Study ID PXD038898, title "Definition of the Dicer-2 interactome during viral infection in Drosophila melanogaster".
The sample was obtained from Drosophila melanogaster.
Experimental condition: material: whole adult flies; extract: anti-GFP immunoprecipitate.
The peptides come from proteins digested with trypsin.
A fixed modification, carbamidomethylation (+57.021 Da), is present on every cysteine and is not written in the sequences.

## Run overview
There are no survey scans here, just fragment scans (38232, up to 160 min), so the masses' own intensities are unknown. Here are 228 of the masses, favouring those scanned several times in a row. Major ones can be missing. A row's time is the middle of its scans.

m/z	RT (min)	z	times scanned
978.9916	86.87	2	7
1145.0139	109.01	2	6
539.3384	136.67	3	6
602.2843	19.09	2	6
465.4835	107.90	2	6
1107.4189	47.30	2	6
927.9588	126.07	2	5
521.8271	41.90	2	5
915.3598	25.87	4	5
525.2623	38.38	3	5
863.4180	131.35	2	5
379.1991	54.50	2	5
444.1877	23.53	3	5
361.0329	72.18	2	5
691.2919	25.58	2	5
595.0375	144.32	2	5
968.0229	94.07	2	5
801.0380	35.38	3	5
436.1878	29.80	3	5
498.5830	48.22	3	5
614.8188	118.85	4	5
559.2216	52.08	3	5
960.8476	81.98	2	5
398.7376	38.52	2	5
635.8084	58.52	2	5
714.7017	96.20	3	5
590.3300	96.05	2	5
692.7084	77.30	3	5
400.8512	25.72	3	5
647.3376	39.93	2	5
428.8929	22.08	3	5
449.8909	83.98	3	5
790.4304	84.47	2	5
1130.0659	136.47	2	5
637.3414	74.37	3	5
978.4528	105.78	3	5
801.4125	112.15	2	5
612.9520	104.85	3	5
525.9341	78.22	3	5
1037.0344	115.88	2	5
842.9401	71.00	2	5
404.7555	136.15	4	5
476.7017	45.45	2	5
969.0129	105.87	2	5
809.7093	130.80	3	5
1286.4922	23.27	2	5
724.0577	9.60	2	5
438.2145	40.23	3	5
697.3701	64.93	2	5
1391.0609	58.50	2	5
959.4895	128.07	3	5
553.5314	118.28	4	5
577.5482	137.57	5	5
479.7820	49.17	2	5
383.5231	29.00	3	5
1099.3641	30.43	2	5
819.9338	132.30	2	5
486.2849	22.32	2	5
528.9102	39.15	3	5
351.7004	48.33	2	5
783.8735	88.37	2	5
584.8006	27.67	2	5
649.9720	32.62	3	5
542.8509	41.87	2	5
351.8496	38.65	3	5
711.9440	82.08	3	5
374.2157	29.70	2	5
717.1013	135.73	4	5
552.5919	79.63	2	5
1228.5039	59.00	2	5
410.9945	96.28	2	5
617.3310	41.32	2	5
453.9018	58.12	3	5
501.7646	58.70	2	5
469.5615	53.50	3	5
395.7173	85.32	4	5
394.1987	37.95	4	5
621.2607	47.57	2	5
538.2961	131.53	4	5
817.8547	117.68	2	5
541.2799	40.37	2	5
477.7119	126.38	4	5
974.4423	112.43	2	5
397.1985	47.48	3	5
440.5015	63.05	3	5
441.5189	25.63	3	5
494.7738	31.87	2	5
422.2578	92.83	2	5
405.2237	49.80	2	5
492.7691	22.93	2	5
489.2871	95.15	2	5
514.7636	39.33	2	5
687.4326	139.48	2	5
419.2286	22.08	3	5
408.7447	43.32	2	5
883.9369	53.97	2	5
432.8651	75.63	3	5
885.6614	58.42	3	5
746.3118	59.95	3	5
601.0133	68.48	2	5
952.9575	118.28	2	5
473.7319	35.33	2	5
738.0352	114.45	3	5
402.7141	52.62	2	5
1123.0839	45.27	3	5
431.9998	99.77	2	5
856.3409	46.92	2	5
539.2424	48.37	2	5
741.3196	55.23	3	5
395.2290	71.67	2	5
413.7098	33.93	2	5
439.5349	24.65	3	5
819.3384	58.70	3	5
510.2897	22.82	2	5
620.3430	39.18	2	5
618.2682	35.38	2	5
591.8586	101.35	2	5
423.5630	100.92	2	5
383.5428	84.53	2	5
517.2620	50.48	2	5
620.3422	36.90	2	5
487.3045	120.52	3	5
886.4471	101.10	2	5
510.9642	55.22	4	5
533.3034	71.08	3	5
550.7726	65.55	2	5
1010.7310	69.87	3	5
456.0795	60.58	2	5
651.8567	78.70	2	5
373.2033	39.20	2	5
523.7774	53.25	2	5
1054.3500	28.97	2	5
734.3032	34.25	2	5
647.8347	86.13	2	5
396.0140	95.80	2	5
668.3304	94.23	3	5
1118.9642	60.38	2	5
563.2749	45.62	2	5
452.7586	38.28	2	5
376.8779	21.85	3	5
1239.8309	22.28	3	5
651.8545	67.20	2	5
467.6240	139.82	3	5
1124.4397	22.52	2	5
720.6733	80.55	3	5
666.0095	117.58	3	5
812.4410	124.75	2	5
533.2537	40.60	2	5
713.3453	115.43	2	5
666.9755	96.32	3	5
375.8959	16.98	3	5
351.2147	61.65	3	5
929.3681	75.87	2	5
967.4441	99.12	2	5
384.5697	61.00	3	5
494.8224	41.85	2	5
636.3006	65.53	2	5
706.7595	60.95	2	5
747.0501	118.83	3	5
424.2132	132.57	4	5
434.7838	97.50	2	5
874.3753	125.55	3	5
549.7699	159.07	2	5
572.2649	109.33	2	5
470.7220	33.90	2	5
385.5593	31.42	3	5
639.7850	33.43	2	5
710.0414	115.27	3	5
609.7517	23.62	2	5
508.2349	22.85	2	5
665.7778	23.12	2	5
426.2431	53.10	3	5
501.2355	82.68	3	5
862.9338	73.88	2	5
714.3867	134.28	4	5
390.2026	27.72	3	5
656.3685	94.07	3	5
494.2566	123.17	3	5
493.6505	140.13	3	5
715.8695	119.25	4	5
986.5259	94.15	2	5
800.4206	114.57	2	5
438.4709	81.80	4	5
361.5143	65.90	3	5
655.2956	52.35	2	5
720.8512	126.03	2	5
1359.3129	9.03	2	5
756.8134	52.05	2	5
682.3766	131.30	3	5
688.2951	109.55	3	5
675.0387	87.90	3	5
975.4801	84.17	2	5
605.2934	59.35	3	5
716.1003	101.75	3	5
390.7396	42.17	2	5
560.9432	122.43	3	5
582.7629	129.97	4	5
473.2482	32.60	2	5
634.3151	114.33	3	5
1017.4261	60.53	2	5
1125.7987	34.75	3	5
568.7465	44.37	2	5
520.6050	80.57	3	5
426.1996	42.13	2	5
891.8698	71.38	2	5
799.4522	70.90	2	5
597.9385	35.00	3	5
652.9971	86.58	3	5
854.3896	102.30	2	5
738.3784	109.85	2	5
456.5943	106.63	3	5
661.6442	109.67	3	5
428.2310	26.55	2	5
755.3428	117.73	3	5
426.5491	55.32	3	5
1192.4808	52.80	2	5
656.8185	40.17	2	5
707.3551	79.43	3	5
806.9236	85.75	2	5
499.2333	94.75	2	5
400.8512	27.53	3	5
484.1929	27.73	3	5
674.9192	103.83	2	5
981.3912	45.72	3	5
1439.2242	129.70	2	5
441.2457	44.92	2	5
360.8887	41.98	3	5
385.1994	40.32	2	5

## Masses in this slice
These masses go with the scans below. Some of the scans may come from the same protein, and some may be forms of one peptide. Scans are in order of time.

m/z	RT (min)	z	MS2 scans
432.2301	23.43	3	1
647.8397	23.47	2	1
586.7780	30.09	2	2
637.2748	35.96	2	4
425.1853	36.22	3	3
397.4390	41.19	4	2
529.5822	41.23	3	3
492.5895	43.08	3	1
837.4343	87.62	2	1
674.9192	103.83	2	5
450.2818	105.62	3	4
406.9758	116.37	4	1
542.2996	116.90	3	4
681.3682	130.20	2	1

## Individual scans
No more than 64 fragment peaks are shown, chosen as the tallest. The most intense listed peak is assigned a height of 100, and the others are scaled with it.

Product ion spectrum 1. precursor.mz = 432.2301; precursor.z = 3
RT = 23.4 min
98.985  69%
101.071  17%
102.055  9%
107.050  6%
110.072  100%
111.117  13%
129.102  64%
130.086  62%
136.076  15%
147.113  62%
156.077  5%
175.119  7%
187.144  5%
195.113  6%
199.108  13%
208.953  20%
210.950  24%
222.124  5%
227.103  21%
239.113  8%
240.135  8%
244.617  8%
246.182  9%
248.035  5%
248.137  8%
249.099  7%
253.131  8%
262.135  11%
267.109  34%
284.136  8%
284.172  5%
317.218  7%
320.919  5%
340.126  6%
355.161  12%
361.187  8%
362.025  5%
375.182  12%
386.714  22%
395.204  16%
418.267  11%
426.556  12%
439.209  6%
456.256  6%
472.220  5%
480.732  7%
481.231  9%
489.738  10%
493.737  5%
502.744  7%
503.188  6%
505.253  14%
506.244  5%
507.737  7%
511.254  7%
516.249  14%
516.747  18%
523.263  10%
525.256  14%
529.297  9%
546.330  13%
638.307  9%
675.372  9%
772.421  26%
Proposed peptide: HEKQPEQTAVK, 0.99
Marked peaks:
  147.113 y(1)
  246.182 y(2)
  317.218 y(3)
  418.267 y(4)
  546.330 y(5)
  675.372 y(6)
  772.421 y(7)
  386.714 y(7)²⁺
  267.109 b(2)
  395.204 b(3)
  523.263 b(4)
  262.135 b(4)²⁺
  375.182 b(6)²⁺
  439.209 b(7)²⁺
  489.738 b(8)²⁺
  525.256 b(9)²⁺
  129.102 y(1)-H2O
  130.086 y(1)-NH3
  529.297 y(5)-NH3
  249.099 b(2)-H2O
  505.253 b(4)-H2O
  253.131 b(4)-H2O²⁺
  480.732 b(8)-H2O²⁺
  516.249 b(9)-H2O²⁺
  239.113 a(2)
  426.556 prec-NH3³⁺
  199.108 internal PE-CO
  227.103 internal PE
  355.161 internal QPE
  101.071 imm Q
  102.055 imm E
  110.072 imm H

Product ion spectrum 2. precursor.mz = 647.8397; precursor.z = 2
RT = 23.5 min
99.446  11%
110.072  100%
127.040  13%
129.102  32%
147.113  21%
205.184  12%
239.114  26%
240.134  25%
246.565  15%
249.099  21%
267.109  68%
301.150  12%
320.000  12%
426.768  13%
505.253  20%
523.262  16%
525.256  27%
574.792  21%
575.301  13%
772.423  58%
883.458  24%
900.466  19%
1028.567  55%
The same neutral mass as scan 1, in a different charge state and at about the same time. The peaks in common include scan 1's b(2), b(4), b(9)²⁺, y(1) and y(7).
Proposed peptide: HEKQPEQTAVK, 0.99
Marked peaks:
  147.113 y(1)
  772.423 y(7)
  900.466 y(8)
  1028.567 y(9)
  267.109 b(2)
  523.262 b(4)
  525.256 b(9)²⁺
  574.792 b(10)²⁺
  129.102 y(1)-H2O
  883.458 y(8)-NH3
  249.099 b(2)-H2O
  505.253 b(4)-H2O
  239.114 a(2)
  301.150 internal QTA
  110.072 imm H

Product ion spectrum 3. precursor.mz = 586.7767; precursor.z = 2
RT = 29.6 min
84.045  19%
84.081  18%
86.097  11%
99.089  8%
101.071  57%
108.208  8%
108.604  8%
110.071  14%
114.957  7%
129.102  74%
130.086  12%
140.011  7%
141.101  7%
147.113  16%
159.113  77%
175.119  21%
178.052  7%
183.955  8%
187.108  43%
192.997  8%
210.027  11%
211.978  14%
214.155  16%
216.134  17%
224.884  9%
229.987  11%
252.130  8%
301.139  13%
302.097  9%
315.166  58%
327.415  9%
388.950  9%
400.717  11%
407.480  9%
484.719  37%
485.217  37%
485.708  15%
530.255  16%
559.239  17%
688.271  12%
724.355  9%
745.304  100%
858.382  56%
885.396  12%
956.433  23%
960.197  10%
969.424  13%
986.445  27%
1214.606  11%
Proposed peptide: SVQIGESCHR, 0.99
Marked peaks:
  175.119 y(1)
  559.239 y(4)
  745.304 y(6)
  858.382 y(7)
  986.445 y(8)
  187.108 b(2)
  315.166 b(3)
  969.424 y(8)-NH3
  484.719 y(8)-H2O²⁺
  485.217 y(8)-NH3²⁺
  159.113 a(2)
  84.045 imm E-H2O
  86.097 imm L/I
  101.071 imm Q
  110.071 imm H

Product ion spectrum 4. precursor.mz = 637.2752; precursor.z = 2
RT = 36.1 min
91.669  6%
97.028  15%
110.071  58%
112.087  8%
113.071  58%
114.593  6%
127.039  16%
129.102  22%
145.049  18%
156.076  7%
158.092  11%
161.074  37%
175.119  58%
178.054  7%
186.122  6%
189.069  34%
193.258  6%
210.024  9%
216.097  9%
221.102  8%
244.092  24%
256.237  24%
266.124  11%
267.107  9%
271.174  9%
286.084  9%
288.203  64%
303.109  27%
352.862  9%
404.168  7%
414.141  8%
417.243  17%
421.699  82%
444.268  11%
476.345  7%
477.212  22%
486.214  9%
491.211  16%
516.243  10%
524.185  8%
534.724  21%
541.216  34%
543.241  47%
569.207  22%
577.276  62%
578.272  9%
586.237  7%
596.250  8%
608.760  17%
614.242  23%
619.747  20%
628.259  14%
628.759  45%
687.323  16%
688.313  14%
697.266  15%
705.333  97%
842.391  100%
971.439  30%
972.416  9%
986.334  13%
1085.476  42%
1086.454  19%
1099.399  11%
Proposed peptide: GMNEHQCELR, 0.99
Marked peaks:
  175.119 y(1)
  288.203 y(2)
  417.243 y(3)
  577.276 y(4)
  705.333 y(5)
  842.391 y(6)
  421.699 y(6)²⁺
  971.439 y(7)
  486.214 y(7)²⁺
  1085.476 y(8)
  543.241 y(8)²⁺
  608.760 y(9)²⁺
  189.069 b(2)
  303.109 b(3)
  569.207 b(5)
  697.266 b(6)
  986.334 b(8)
  158.092 y(1)-NH3
  271.174 y(2)-NH3
  687.323 y(5)-H2O
  688.313 y(5)-NH3
  477.212 y(7)-H2O²⁺
  534.724 y(8)-NH3²⁺
  286.084 b(3)-NH3
  414.141 b(4)-H2O
  541.216 b(9)-H2O²⁺
  161.074 a(2)
  628.259 prec-H2O²⁺
  628.759 prec-NH3²⁺
  216.097 internal NE-CO
  244.092 internal NE
  266.124 internal HQ
  267.107 internal EH
  110.071 imm H
  112.087 imm R-NH3

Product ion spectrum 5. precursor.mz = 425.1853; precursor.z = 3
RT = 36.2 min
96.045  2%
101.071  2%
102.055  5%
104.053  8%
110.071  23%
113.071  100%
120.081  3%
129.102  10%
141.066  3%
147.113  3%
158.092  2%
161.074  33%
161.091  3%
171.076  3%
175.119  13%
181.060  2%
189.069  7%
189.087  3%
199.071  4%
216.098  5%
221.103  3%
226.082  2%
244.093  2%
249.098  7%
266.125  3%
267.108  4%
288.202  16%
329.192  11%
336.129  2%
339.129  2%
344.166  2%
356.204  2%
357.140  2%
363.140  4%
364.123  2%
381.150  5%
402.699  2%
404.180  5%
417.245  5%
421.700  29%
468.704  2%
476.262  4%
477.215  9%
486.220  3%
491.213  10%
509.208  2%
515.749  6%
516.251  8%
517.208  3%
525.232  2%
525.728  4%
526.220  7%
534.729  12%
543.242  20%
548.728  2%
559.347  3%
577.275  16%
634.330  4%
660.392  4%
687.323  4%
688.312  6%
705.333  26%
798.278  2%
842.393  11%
Same neutral mass as scan 4, at another charge and at about the same time. Shared peaks include that scan's y(2), y(3), y(4), y(5), y(6), y(6)²⁺, y(7)²⁺ and y(8)²⁺.
Proposed peptide: GMNEHQCELR, 0.99
Marked peaks:
  175.119 y(1)
  288.202 y(2)
  417.245 y(3)
  577.275 y(4)
  705.333 y(5)
  842.393 y(6)
  421.700 y(6)²⁺
  486.220 y(7)²⁺
  543.242 y(8)²⁺
  189.069 b(2)
  158.092 y(1)-NH3
  687.323 y(5)-H2O
  688.312 y(5)-NH3
  344.166 y(5)-H2O²⁺
  477.215 y(7)-H2O²⁺
  534.729 y(8)-NH3²⁺
  161.074 a(2)
  216.098 internal NE-CO
  226.082 internal NE-H2O
  244.093 internal NE
  249.098 internal EH-H2O
  266.125 internal HQ
  267.108 internal EH
  363.140 internal NEH-H2O
  381.150 internal NEH
  509.208 internal NEHQ
  101.071 imm Q
  102.055 imm E
  104.053 imm M
  110.071 imm H

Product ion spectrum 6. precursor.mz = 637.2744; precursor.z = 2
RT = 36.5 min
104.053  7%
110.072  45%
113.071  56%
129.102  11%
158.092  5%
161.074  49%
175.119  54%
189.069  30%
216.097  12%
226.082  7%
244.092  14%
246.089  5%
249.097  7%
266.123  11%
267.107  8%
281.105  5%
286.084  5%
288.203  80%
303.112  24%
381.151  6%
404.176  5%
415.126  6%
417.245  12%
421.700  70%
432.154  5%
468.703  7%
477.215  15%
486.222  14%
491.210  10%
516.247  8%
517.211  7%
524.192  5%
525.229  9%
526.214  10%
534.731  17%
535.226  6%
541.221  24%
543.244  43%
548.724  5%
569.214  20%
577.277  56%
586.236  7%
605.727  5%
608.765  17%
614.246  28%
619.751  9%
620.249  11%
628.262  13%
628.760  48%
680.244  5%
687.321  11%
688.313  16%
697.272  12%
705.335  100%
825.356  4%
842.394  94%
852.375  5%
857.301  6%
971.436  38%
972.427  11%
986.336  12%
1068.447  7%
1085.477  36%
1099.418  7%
The same neutral mass as scan 5, at another charge and at about the same time. Recurring here: that scan's y(2), y(3), y(4), y(5), y(6), y(6)²⁺, y(7)²⁺ and y(8)²⁺.
Proposed peptide: GMNEHQCELR, 0.99
Marked peaks:
  175.119 y(1)
  288.203 y(2)
  417.245 y(3)
  577.277 y(4)
  705.335 y(5)
  842.394 y(6)
  421.700 y(6)²⁺
  971.436 y(7)
  486.222 y(7)²⁺
  1085.477 y(8)
  543.244 y(8)²⁺
  608.765 y(9)²⁺
  189.069 b(2)
  303.112 b(3)
  432.154 b(4)
  569.214 b(5)
  697.272 b(6)
  857.301 b(7)
  986.336 b(8)
  158.092 y(1)-NH3
  687.321 y(5)-H2O
  688.313 y(5)-NH3
  477.215 y(7)-H2O²⁺
  1068.447 y(8)-NH3
  534.731 y(8)-NH3²⁺
  286.084 b(3)-NH3
  415.126 b(4)-NH3
  680.244 b(6)-NH3
  161.074 a(2)
  541.221 a(5)
  628.262 prec-H2O²⁺
  628.760 prec-NH3²⁺
  216.097 internal NE-CO
  226.082 internal NE-H2O
  244.092 internal NE
  246.089 internal MN
  249.097 internal EH-H2O
  266.123 internal HQ
  267.107 internal EH
  381.151 internal NEH
  104.053 imm M
  110.072 imm H

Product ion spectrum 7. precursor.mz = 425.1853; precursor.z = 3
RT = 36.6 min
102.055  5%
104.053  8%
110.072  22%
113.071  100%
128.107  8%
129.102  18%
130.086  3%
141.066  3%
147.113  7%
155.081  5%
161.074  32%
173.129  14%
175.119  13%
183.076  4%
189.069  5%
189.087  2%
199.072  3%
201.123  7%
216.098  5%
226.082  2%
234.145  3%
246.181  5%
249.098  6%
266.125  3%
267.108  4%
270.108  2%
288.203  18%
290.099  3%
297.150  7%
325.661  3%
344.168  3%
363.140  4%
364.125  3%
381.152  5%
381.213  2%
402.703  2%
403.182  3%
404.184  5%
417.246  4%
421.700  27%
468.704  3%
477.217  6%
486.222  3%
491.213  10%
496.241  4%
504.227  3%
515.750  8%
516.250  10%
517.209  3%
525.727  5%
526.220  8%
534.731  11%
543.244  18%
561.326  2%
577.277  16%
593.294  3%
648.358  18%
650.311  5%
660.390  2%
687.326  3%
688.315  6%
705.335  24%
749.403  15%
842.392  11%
The same precursor as scan 5 and at about the same time. The peaks in common include scan 5's y(2), y(3), y(4), y(5), y(6), y(6)²⁺, y(7)²⁺ and y(8)²⁺.
Proposed peptide: GMNEHQCELR, 0.99
Marked peaks:
  175.119 y(1)
  288.203 y(2)
  417.246 y(3)
  577.277 y(4)
  705.335 y(5)
  842.392 y(6)
  421.700 y(6)²⁺
  486.222 y(7)²⁺
  543.244 y(8)²⁺
  189.069 b(2)
  687.326 y(5)-H2O
  688.315 y(5)-NH3
  344.168 y(5)-H2O²⁺
  477.217 y(7)-H2O²⁺
  534.731 y(8)-NH3²⁺
  161.074 a(2)
  363.140 internal NEH-H2O
  381.152 internal NEH
  102.055 imm E
  104.053 imm M
  110.072 imm H

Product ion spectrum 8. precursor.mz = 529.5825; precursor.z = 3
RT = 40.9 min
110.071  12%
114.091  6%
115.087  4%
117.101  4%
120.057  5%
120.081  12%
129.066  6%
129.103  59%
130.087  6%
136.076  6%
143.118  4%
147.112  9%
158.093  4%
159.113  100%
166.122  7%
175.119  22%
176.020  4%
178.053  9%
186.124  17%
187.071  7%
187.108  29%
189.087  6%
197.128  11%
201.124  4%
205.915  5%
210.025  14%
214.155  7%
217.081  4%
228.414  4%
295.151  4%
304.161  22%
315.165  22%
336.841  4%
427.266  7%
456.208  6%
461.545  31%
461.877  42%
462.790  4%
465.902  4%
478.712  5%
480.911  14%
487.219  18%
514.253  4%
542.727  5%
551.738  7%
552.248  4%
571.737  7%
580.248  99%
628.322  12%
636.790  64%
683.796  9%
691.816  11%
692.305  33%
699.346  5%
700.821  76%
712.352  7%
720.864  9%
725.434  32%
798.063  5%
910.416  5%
Relative to scan 3, the neutral mass is about 414.19 Da heavier. The peaks in common include scan 3's b(2), b(3) and y(1).
Proposed peptide: SVQIGESCHREER, 0.99
Marked peaks:
  175.119 y(1)
  304.161 y(2)
  487.219 y(7)²⁺
  551.738 y(8)²⁺
  580.248 y(9)²⁺
  636.790 y(10)²⁺
  700.821 y(11)²⁺
  187.108 b(2)
  315.165 b(3)
  158.093 y(1)-NH3
  542.727 y(8)-H2O²⁺
  571.737 y(9)-NH3²⁺
  691.816 y(11)-H2O²⁺
  692.305 y(11)-NH3²⁺
  159.113 a(2)
  187.071 internal GE
  189.087 internal ES-CO
  217.081 internal ES
  552.248 internal HREE
  110.071 imm H

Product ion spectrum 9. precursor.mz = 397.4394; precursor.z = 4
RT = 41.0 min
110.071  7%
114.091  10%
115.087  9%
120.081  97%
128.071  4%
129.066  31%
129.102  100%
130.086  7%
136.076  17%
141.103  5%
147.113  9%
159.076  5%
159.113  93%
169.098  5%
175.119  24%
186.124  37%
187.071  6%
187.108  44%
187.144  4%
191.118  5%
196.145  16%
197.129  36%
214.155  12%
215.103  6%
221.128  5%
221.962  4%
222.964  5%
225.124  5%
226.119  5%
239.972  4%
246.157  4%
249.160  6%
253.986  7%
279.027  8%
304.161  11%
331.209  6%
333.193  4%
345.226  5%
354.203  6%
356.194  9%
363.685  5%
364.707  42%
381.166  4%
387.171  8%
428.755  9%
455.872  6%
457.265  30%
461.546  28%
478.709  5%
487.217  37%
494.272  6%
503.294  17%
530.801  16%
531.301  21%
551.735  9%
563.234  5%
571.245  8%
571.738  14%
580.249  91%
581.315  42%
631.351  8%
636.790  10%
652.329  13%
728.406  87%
The same neutral mass as scan 8, at another charge and at about the same time. Shared peaks include that scan's b(2), y(1), y(2), y(7)²⁺, y(8)²⁺, y(9)²⁺ and y(10)²⁺.
Proposed peptide: SVQIGESCHREER, 0.99
Marked peaks:
  175.119 y(1)
  304.161 y(2)
  363.685 y(5)²⁺
  487.217 y(7)²⁺
  551.735 y(8)²⁺
  580.249 y(9)²⁺
  387.171 y(9)³⁺
  636.790 y(10)²⁺
  187.108 b(2)
  478.709 y(7)-NH3²⁺
  571.245 y(9)-H2O²⁺
  571.738 y(9)-NH3²⁺
  169.098 b(2)-H2O
  159.113 a(2)
  110.071 imm H
Another precursor seems to contribute: GAFGKPQGTVAR, 3+, precursor 396.89. Ions: b(2) 129.066, y(2) 246.157, y(3) 345.226, y(5) 503.294, y(6) 631.351, y(7) 728.406

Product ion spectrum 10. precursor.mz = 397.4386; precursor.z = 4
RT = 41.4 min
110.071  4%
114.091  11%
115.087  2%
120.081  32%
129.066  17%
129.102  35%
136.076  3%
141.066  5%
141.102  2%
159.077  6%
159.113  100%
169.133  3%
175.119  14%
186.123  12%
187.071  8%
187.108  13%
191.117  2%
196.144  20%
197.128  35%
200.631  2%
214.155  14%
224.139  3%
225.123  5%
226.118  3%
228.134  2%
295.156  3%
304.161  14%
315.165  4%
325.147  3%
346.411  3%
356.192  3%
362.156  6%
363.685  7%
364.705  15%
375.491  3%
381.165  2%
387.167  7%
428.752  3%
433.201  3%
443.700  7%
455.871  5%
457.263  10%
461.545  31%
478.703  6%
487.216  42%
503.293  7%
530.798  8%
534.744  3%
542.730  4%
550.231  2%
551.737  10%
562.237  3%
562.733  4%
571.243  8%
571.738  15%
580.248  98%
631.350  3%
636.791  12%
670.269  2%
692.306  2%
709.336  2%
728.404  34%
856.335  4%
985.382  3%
The same neutral mass as scan 8, in a different charge state and at about the same time. The peaks in common include scan 8's b(2), b(3), y(1), y(2), y(7)²⁺, y(8)²⁺, y(9)²⁺ and y(10)²⁺.
Proposed peptide: SVQIGESCHREER, 0.99
Marked peaks:
  175.119 y(1)
  304.161 y(2)
  433.201 y(3)
  295.156 y(4)²⁺
  363.685 y(5)²⁺
  443.700 y(6)²⁺
  487.216 y(7)²⁺
  325.147 y(7)³⁺
  551.737 y(8)²⁺
  580.248 y(9)²⁺
  387.167 y(9)³⁺
  636.791 y(10)²⁺
  187.108 b(2)
  315.165 b(3)
  709.336 y(5)-NH3
  478.703 y(7)-NH3²⁺
  542.730 y(8)-H2O²⁺
  571.243 y(9)-H2O²⁺
  571.738 y(9)-NH3²⁺
  692.306 y(11)-NH3²⁺
  159.113 a(2)
  159.077 internal GE-CO
  187.071 internal GE
  228.134 internal VQ
  110.071 imm H

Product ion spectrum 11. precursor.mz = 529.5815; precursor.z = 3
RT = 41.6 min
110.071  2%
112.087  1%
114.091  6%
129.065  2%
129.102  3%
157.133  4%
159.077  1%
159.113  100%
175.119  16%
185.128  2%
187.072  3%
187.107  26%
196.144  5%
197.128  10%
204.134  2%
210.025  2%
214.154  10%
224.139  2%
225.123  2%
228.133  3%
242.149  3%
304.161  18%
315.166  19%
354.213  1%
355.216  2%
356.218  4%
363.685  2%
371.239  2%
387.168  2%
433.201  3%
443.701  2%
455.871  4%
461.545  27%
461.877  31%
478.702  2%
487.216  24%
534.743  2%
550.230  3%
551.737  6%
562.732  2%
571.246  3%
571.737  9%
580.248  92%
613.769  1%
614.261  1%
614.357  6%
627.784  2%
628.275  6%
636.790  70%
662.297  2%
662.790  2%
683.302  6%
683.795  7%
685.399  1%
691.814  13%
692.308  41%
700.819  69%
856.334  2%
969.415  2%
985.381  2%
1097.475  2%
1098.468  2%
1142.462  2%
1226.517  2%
Same neutral mass as scan 10, at another charge and at about the same time. Shared peaks include scan 10's y(2), y(3), y(5)²⁺, y(6)²⁺, y(7)²⁺, y(8)²⁺, y(9)²⁺ and y(10)²⁺.
Proposed peptide: SVQIGESCHREER, 0.99
Marked peaks:
  175.119 y(1)
  304.161 y(2)
  433.201 y(3)
  363.685 y(5)²⁺
  443.701 y(6)²⁺
  487.216 y(7)²⁺
  551.737 y(8)²⁺
  580.248 y(9)²⁺
  636.790 y(10)²⁺
  700.819 y(11)²⁺
  187.107 b(2)
  315.166 b(3)
  478.702 y(7)-NH3²⁺
  1142.462 y(9)-NH3
  571.246 y(9)-H2O²⁺
  571.737 y(9)-NH3²⁺
  627.784 y(10)-H2O²⁺
  628.275 y(10)-NH3²⁺
  691.814 y(11)-H2O²⁺
  692.308 y(11)-NH3²⁺
  159.113 a(2)
  159.077 internal GE-CO
  187.072 internal GE
  214.154 internal QI-CO
  228.133 internal VQ
  242.149 internal QI
  110.071 imm H
  112.087 imm R-NH3

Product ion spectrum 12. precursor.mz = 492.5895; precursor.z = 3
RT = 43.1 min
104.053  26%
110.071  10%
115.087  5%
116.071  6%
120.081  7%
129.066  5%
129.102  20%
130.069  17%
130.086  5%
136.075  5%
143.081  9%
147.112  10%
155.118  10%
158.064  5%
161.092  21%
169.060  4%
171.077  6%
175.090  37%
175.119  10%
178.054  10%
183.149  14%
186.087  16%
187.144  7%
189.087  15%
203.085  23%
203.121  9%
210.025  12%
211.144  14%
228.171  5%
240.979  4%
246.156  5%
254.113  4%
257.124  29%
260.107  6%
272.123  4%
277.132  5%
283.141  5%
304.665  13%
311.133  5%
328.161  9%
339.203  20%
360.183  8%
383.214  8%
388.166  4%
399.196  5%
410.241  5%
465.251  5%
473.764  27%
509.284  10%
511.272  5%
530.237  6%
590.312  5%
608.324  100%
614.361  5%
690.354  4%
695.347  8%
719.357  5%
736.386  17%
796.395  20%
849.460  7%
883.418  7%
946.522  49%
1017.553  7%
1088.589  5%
Proposed peptide: MAGQAAPLQPQHAR, 0.99
Marked peaks:
  175.119 y(1)
  246.156 y(2)
  383.214 y(3)
  511.272 y(4)
  608.324 y(5)
  304.665 y(5)²⁺
  736.386 y(6)
  849.460 y(7)
  946.522 y(8)
  473.764 y(8)²⁺
  1017.553 y(9)
  509.284 y(9)²⁺
  1088.589 y(10)
  203.085 b(2)
  260.107 b(3)
  388.166 b(4)
  530.237 b(6)
  719.357 y(6)-NH3
  360.183 y(6)-NH3²⁺
  465.251 y(8)-NH3²⁺
  175.090 a(2)
  115.087 internal AA-CO
  129.066 internal AG
  143.081 internal AA
  183.149 internal PL-CO
  186.087 internal GQ
  211.144 internal PL
  257.124 internal AGQ
  328.161 internal AGQA
  339.203 internal PLQ
  410.241 internal APLQ
  104.053 imm M
  110.071 imm H

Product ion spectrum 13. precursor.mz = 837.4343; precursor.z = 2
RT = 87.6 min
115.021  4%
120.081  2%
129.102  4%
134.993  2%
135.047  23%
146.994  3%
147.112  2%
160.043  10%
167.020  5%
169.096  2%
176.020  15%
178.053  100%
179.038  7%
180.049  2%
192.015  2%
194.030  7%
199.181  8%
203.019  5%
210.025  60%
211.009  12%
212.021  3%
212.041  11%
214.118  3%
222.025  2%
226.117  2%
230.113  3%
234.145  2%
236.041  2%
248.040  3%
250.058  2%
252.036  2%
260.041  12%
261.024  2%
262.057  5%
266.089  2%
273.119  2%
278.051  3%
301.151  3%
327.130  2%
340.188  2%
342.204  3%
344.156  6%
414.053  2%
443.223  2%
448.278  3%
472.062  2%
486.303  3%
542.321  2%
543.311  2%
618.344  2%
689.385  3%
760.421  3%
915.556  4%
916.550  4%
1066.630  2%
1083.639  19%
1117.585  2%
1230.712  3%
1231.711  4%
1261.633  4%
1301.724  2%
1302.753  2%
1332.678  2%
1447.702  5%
Proposed peptide: LIDAGSN[Deamidated]ELAATSSPVK, 0.85
Marked peaks:
  147.112 y(1)
  618.344 y(6)
  689.385 y(7)
  760.421 y(8)
  1117.585 y(11)
  1261.633 y(13)
  1332.678 y(14)
  1447.702 y(15)
  342.204 b(3)
  129.102 y(1)-H2O
  199.181 a(2)

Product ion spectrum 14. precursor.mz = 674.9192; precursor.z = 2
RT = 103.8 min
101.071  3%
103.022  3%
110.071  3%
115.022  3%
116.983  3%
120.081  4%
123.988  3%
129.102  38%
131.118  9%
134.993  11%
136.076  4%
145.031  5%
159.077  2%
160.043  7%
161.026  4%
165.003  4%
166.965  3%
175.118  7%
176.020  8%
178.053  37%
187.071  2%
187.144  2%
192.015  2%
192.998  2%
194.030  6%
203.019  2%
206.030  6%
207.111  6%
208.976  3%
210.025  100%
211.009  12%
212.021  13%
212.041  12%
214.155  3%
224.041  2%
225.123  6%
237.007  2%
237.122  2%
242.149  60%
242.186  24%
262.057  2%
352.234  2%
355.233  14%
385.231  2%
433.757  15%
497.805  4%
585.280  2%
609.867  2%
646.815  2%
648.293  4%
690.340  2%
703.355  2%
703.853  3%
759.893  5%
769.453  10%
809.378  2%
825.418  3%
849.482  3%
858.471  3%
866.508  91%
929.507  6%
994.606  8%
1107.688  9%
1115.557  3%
Proposed peptide: LQLKPPVGELVR, 0.90
Marked peaks:
  175.118 y(1)
  769.453 y(7)
  385.231 y(7)²⁺
  866.508 y(8)
  433.757 y(8)²⁺
  994.606 y(9)
  497.805 y(9)²⁺
  1107.688 y(10)
  242.149 b(2)
  355.233 b(3)
  849.482 y(8)-NH3
  609.867 y(11)-NH3²⁺
  225.123 b(2)-NH3
  214.155 a(2)
  101.071 imm Q

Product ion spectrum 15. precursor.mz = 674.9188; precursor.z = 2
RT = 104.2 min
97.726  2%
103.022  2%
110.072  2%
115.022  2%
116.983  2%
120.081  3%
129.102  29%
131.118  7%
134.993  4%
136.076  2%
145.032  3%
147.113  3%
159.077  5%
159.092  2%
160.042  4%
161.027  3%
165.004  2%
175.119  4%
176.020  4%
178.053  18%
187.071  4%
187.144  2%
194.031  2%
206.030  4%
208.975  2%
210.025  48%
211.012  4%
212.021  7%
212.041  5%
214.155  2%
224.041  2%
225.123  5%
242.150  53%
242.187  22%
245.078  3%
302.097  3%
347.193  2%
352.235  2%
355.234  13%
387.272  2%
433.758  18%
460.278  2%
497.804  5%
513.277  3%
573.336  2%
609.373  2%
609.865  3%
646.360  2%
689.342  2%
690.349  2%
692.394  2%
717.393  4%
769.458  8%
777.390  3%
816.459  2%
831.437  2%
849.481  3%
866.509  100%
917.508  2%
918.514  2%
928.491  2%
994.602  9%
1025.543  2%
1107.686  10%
The same precursor as scan 14 and at about the same time. The peaks in common include that scan's b(3), y(1), y(7), y(8), y(8)²⁺, y(9), y(9)²⁺ and y(10).
Proposed peptide: LQLKPPVGELVR, 0.99
Marked peaks:
  175.119 y(1)
  387.272 y(3)
  573.336 y(5)
  769.458 y(7)
  866.509 y(8)
  433.758 y(8)²⁺
  994.602 y(9)
  497.804 y(9)²⁺
  1107.686 y(10)
  242.150 b(2)
  355.234 b(3)
  849.481 y(8)-NH3
  609.373 y(11)-H2O²⁺
  609.865 y(11)-NH3²⁺
  225.123 b(2)-NH3
  214.155 a(2)
  159.077 internal GE-CO
  187.071 internal GE
  242.187 internal LK

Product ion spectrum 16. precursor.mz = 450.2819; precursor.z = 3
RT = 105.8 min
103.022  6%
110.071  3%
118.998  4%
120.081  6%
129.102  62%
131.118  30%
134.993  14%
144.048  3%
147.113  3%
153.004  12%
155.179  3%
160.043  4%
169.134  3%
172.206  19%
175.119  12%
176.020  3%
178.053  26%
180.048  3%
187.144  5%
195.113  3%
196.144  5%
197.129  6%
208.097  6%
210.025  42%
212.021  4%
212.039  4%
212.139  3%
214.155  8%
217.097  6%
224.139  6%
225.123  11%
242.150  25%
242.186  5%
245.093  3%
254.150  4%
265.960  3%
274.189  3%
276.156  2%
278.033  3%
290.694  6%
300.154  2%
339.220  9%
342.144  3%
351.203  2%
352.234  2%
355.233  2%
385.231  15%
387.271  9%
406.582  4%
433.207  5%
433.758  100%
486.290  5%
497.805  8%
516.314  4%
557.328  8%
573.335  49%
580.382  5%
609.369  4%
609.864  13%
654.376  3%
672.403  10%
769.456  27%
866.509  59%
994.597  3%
Same neutral mass as scan 14, at another charge, but 2 min later. Recurring here: that scan's b(3), y(1), y(7), y(7)²⁺, y(8), y(8)²⁺, y(9) and y(9)²⁺.
Proposed peptide: LQLKPPVGELVR, 0.99
Marked peaks:
  175.119 y(1)
  274.189 y(2)
  387.271 y(3)
  516.314 y(4)
  573.335 y(5)
  672.403 y(6)
  769.456 y(7)
  385.231 y(7)²⁺
  866.509 y(8)
  433.758 y(8)²⁺
  994.597 y(9)
  497.805 y(9)²⁺
  242.150 b(2)
  355.233 b(3)
  580.382 b(5)
  290.694 b(5)²⁺
  339.220 b(6)²⁺
  609.369 y(11)-H2O²⁺
  609.864 y(11)-NH3²⁺
  224.139 b(2)-H2O
  225.123 b(2)-NH3
  214.155 a(2)
  169.134 internal PV-CO
  195.113 internal PP
  197.129 internal PV
  242.186 internal LK
  254.150 internal PVG
  300.154 internal GEL
  351.203 internal PPVG

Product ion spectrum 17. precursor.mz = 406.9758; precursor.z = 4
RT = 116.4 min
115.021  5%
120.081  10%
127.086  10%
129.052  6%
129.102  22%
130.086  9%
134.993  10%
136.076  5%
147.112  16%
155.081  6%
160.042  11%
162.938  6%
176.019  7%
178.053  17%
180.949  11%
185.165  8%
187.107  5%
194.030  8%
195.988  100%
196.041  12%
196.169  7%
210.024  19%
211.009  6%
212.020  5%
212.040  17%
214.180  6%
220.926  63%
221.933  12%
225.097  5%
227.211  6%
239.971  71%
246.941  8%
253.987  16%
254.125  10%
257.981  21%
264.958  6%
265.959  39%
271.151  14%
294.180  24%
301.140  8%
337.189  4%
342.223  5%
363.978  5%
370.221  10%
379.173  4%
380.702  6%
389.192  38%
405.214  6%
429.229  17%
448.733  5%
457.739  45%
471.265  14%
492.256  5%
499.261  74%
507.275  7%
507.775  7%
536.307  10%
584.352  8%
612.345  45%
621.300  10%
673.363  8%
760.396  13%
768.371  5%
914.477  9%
Proposed peptide: NRVELVGPSHIEFK, 0.99
Marked peaks:
  147.112 y(1)
  294.180 y(2)
  536.307 y(4)
  673.363 y(5)
  337.189 y(5)²⁺
  760.396 y(6)
  380.702 y(6)²⁺
  429.229 y(7)²⁺
  914.477 y(8)
  457.739 y(8)²⁺
  507.275 y(9)²⁺
  271.151 b(2)
  370.221 b(3)
  499.261 b(4)
  612.345 b(5)
  129.102 y(1)-H2O
  130.086 y(1)-NH3
  405.214 y(3)-H2O
  448.733 y(8)-H2O²⁺
  254.125 b(2)-NH3
  342.223 a(3)
  471.265 a(4)
  584.352 a(5)
  379.173 internal GPSH
  120.081 imm F
  507.775 y(9)²⁺ iso1

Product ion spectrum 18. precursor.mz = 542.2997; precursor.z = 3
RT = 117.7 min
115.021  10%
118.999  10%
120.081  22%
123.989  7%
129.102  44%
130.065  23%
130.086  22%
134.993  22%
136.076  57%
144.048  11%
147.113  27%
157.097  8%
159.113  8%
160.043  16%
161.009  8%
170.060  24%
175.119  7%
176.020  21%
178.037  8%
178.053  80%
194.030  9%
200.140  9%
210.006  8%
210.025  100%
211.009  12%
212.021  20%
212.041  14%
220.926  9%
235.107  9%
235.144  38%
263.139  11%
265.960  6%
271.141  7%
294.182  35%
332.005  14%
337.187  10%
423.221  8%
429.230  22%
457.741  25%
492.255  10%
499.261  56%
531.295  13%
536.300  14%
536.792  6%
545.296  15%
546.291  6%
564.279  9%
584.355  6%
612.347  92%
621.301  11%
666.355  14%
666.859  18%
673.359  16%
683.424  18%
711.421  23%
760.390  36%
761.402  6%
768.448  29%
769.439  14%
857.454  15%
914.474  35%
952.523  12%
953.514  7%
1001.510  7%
Same neutral mass as scan 17, in a different charge state. Recurring here: that scan's y(2), y(4), y(5), y(5)²⁺, y(6), y(7)²⁺, y(8) and y(8)²⁺.
Proposed peptide: NRVELVGPSHIEFK, 0.99
Marked peaks:
  147.113 y(1)
  294.182 y(2)
  423.221 y(3)
  536.300 y(4)
  673.359 y(5)
  337.187 y(5)²⁺
  760.390 y(6)
  857.454 y(7)
  429.230 y(7)²⁺
  914.474 y(8)
  457.741 y(8)²⁺
  499.261 b(4)
  612.347 b(5)
  711.421 b(6)
  768.448 b(7)
  952.523 b(9)
  545.296 b(10)²⁺
  666.355 b(12)²⁺
  129.102 y(1)-H2O
  130.086 y(1)-NH3
  584.355 a(5)
  683.424 a(6)
  157.097 internal VG
  564.279 internal PSHIE
  120.081 imm F
  666.859 b(12)²⁺ iso1

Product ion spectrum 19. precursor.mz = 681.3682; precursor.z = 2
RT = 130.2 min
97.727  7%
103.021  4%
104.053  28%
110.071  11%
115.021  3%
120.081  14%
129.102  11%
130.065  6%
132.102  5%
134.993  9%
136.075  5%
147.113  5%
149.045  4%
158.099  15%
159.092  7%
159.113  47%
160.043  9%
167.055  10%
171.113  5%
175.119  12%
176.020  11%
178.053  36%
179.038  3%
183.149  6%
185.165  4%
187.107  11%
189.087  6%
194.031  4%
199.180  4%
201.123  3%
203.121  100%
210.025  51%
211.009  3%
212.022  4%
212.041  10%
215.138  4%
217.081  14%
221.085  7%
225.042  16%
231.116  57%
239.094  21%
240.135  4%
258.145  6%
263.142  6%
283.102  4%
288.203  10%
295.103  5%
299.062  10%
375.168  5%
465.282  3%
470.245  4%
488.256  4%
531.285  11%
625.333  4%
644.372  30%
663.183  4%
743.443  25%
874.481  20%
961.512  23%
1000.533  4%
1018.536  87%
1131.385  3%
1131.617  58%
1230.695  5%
Proposed peptide: MVIGSMVLNELR, 0.99
Marked peaks:
  175.119 y(1)
  288.203 y(2)
  531.285 y(4)
  644.372 y(5)
  743.443 y(6)
  874.481 y(7)
  961.512 y(8)
  1018.536 y(9)
  1131.617 y(10)
  1230.695 y(11)
  231.116 b(2)
  488.256 b(5)
  1000.533 y(9)-H2O
  470.245 b(5)-H2O
  203.121 a(2)
  171.113 internal IG
  240.135 internal IGS-H2O
  258.145 internal IGS
  375.168 internal GSMV
  104.053 imm M

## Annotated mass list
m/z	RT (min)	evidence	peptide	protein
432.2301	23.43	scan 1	HEKQPEQTAVK	rb-RA
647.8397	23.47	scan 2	HEKQPEQTAVK	rb-RA
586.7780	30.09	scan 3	SVQIGESCHR	rb-RA
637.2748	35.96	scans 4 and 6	GMNEHQCELR	rb-RA
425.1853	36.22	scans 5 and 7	GMNEHQCELR	rb-RA
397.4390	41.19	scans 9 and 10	SVQIGESCHREER	rb-RA
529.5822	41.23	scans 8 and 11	SVQIGESCHREER	rb-RA
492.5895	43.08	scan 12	MAGQAAPLQPQHAR	rb-RA
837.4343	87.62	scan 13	LIDAGSN[Deamidated]ELAATSSPVK	rb-RA
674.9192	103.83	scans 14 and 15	LQLKPPVGELVR	rb-RA
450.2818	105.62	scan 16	LQLKPPVGELVR	rb-RA
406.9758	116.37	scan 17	NRVELVGPSHIEFK	rb-RA
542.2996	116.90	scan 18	NRVELVGPSHIEFK	rb-RA
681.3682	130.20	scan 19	MVIGSMVLNELR	rb-RA

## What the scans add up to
- Scans 1, 2, 3, 4, 5, 6, 7, 8, 9, 10, 11, 12, 13, 14, 15, 16, 17, 18 and 19: 9 peptides of AP-3 complex subunit beta (rb-RA, A0A0C5K8A6). These scans cover residues 783-799, 859-869, 921-948, 1052-1076, 1081-1090 and 1158-1169 of its 1178 residues.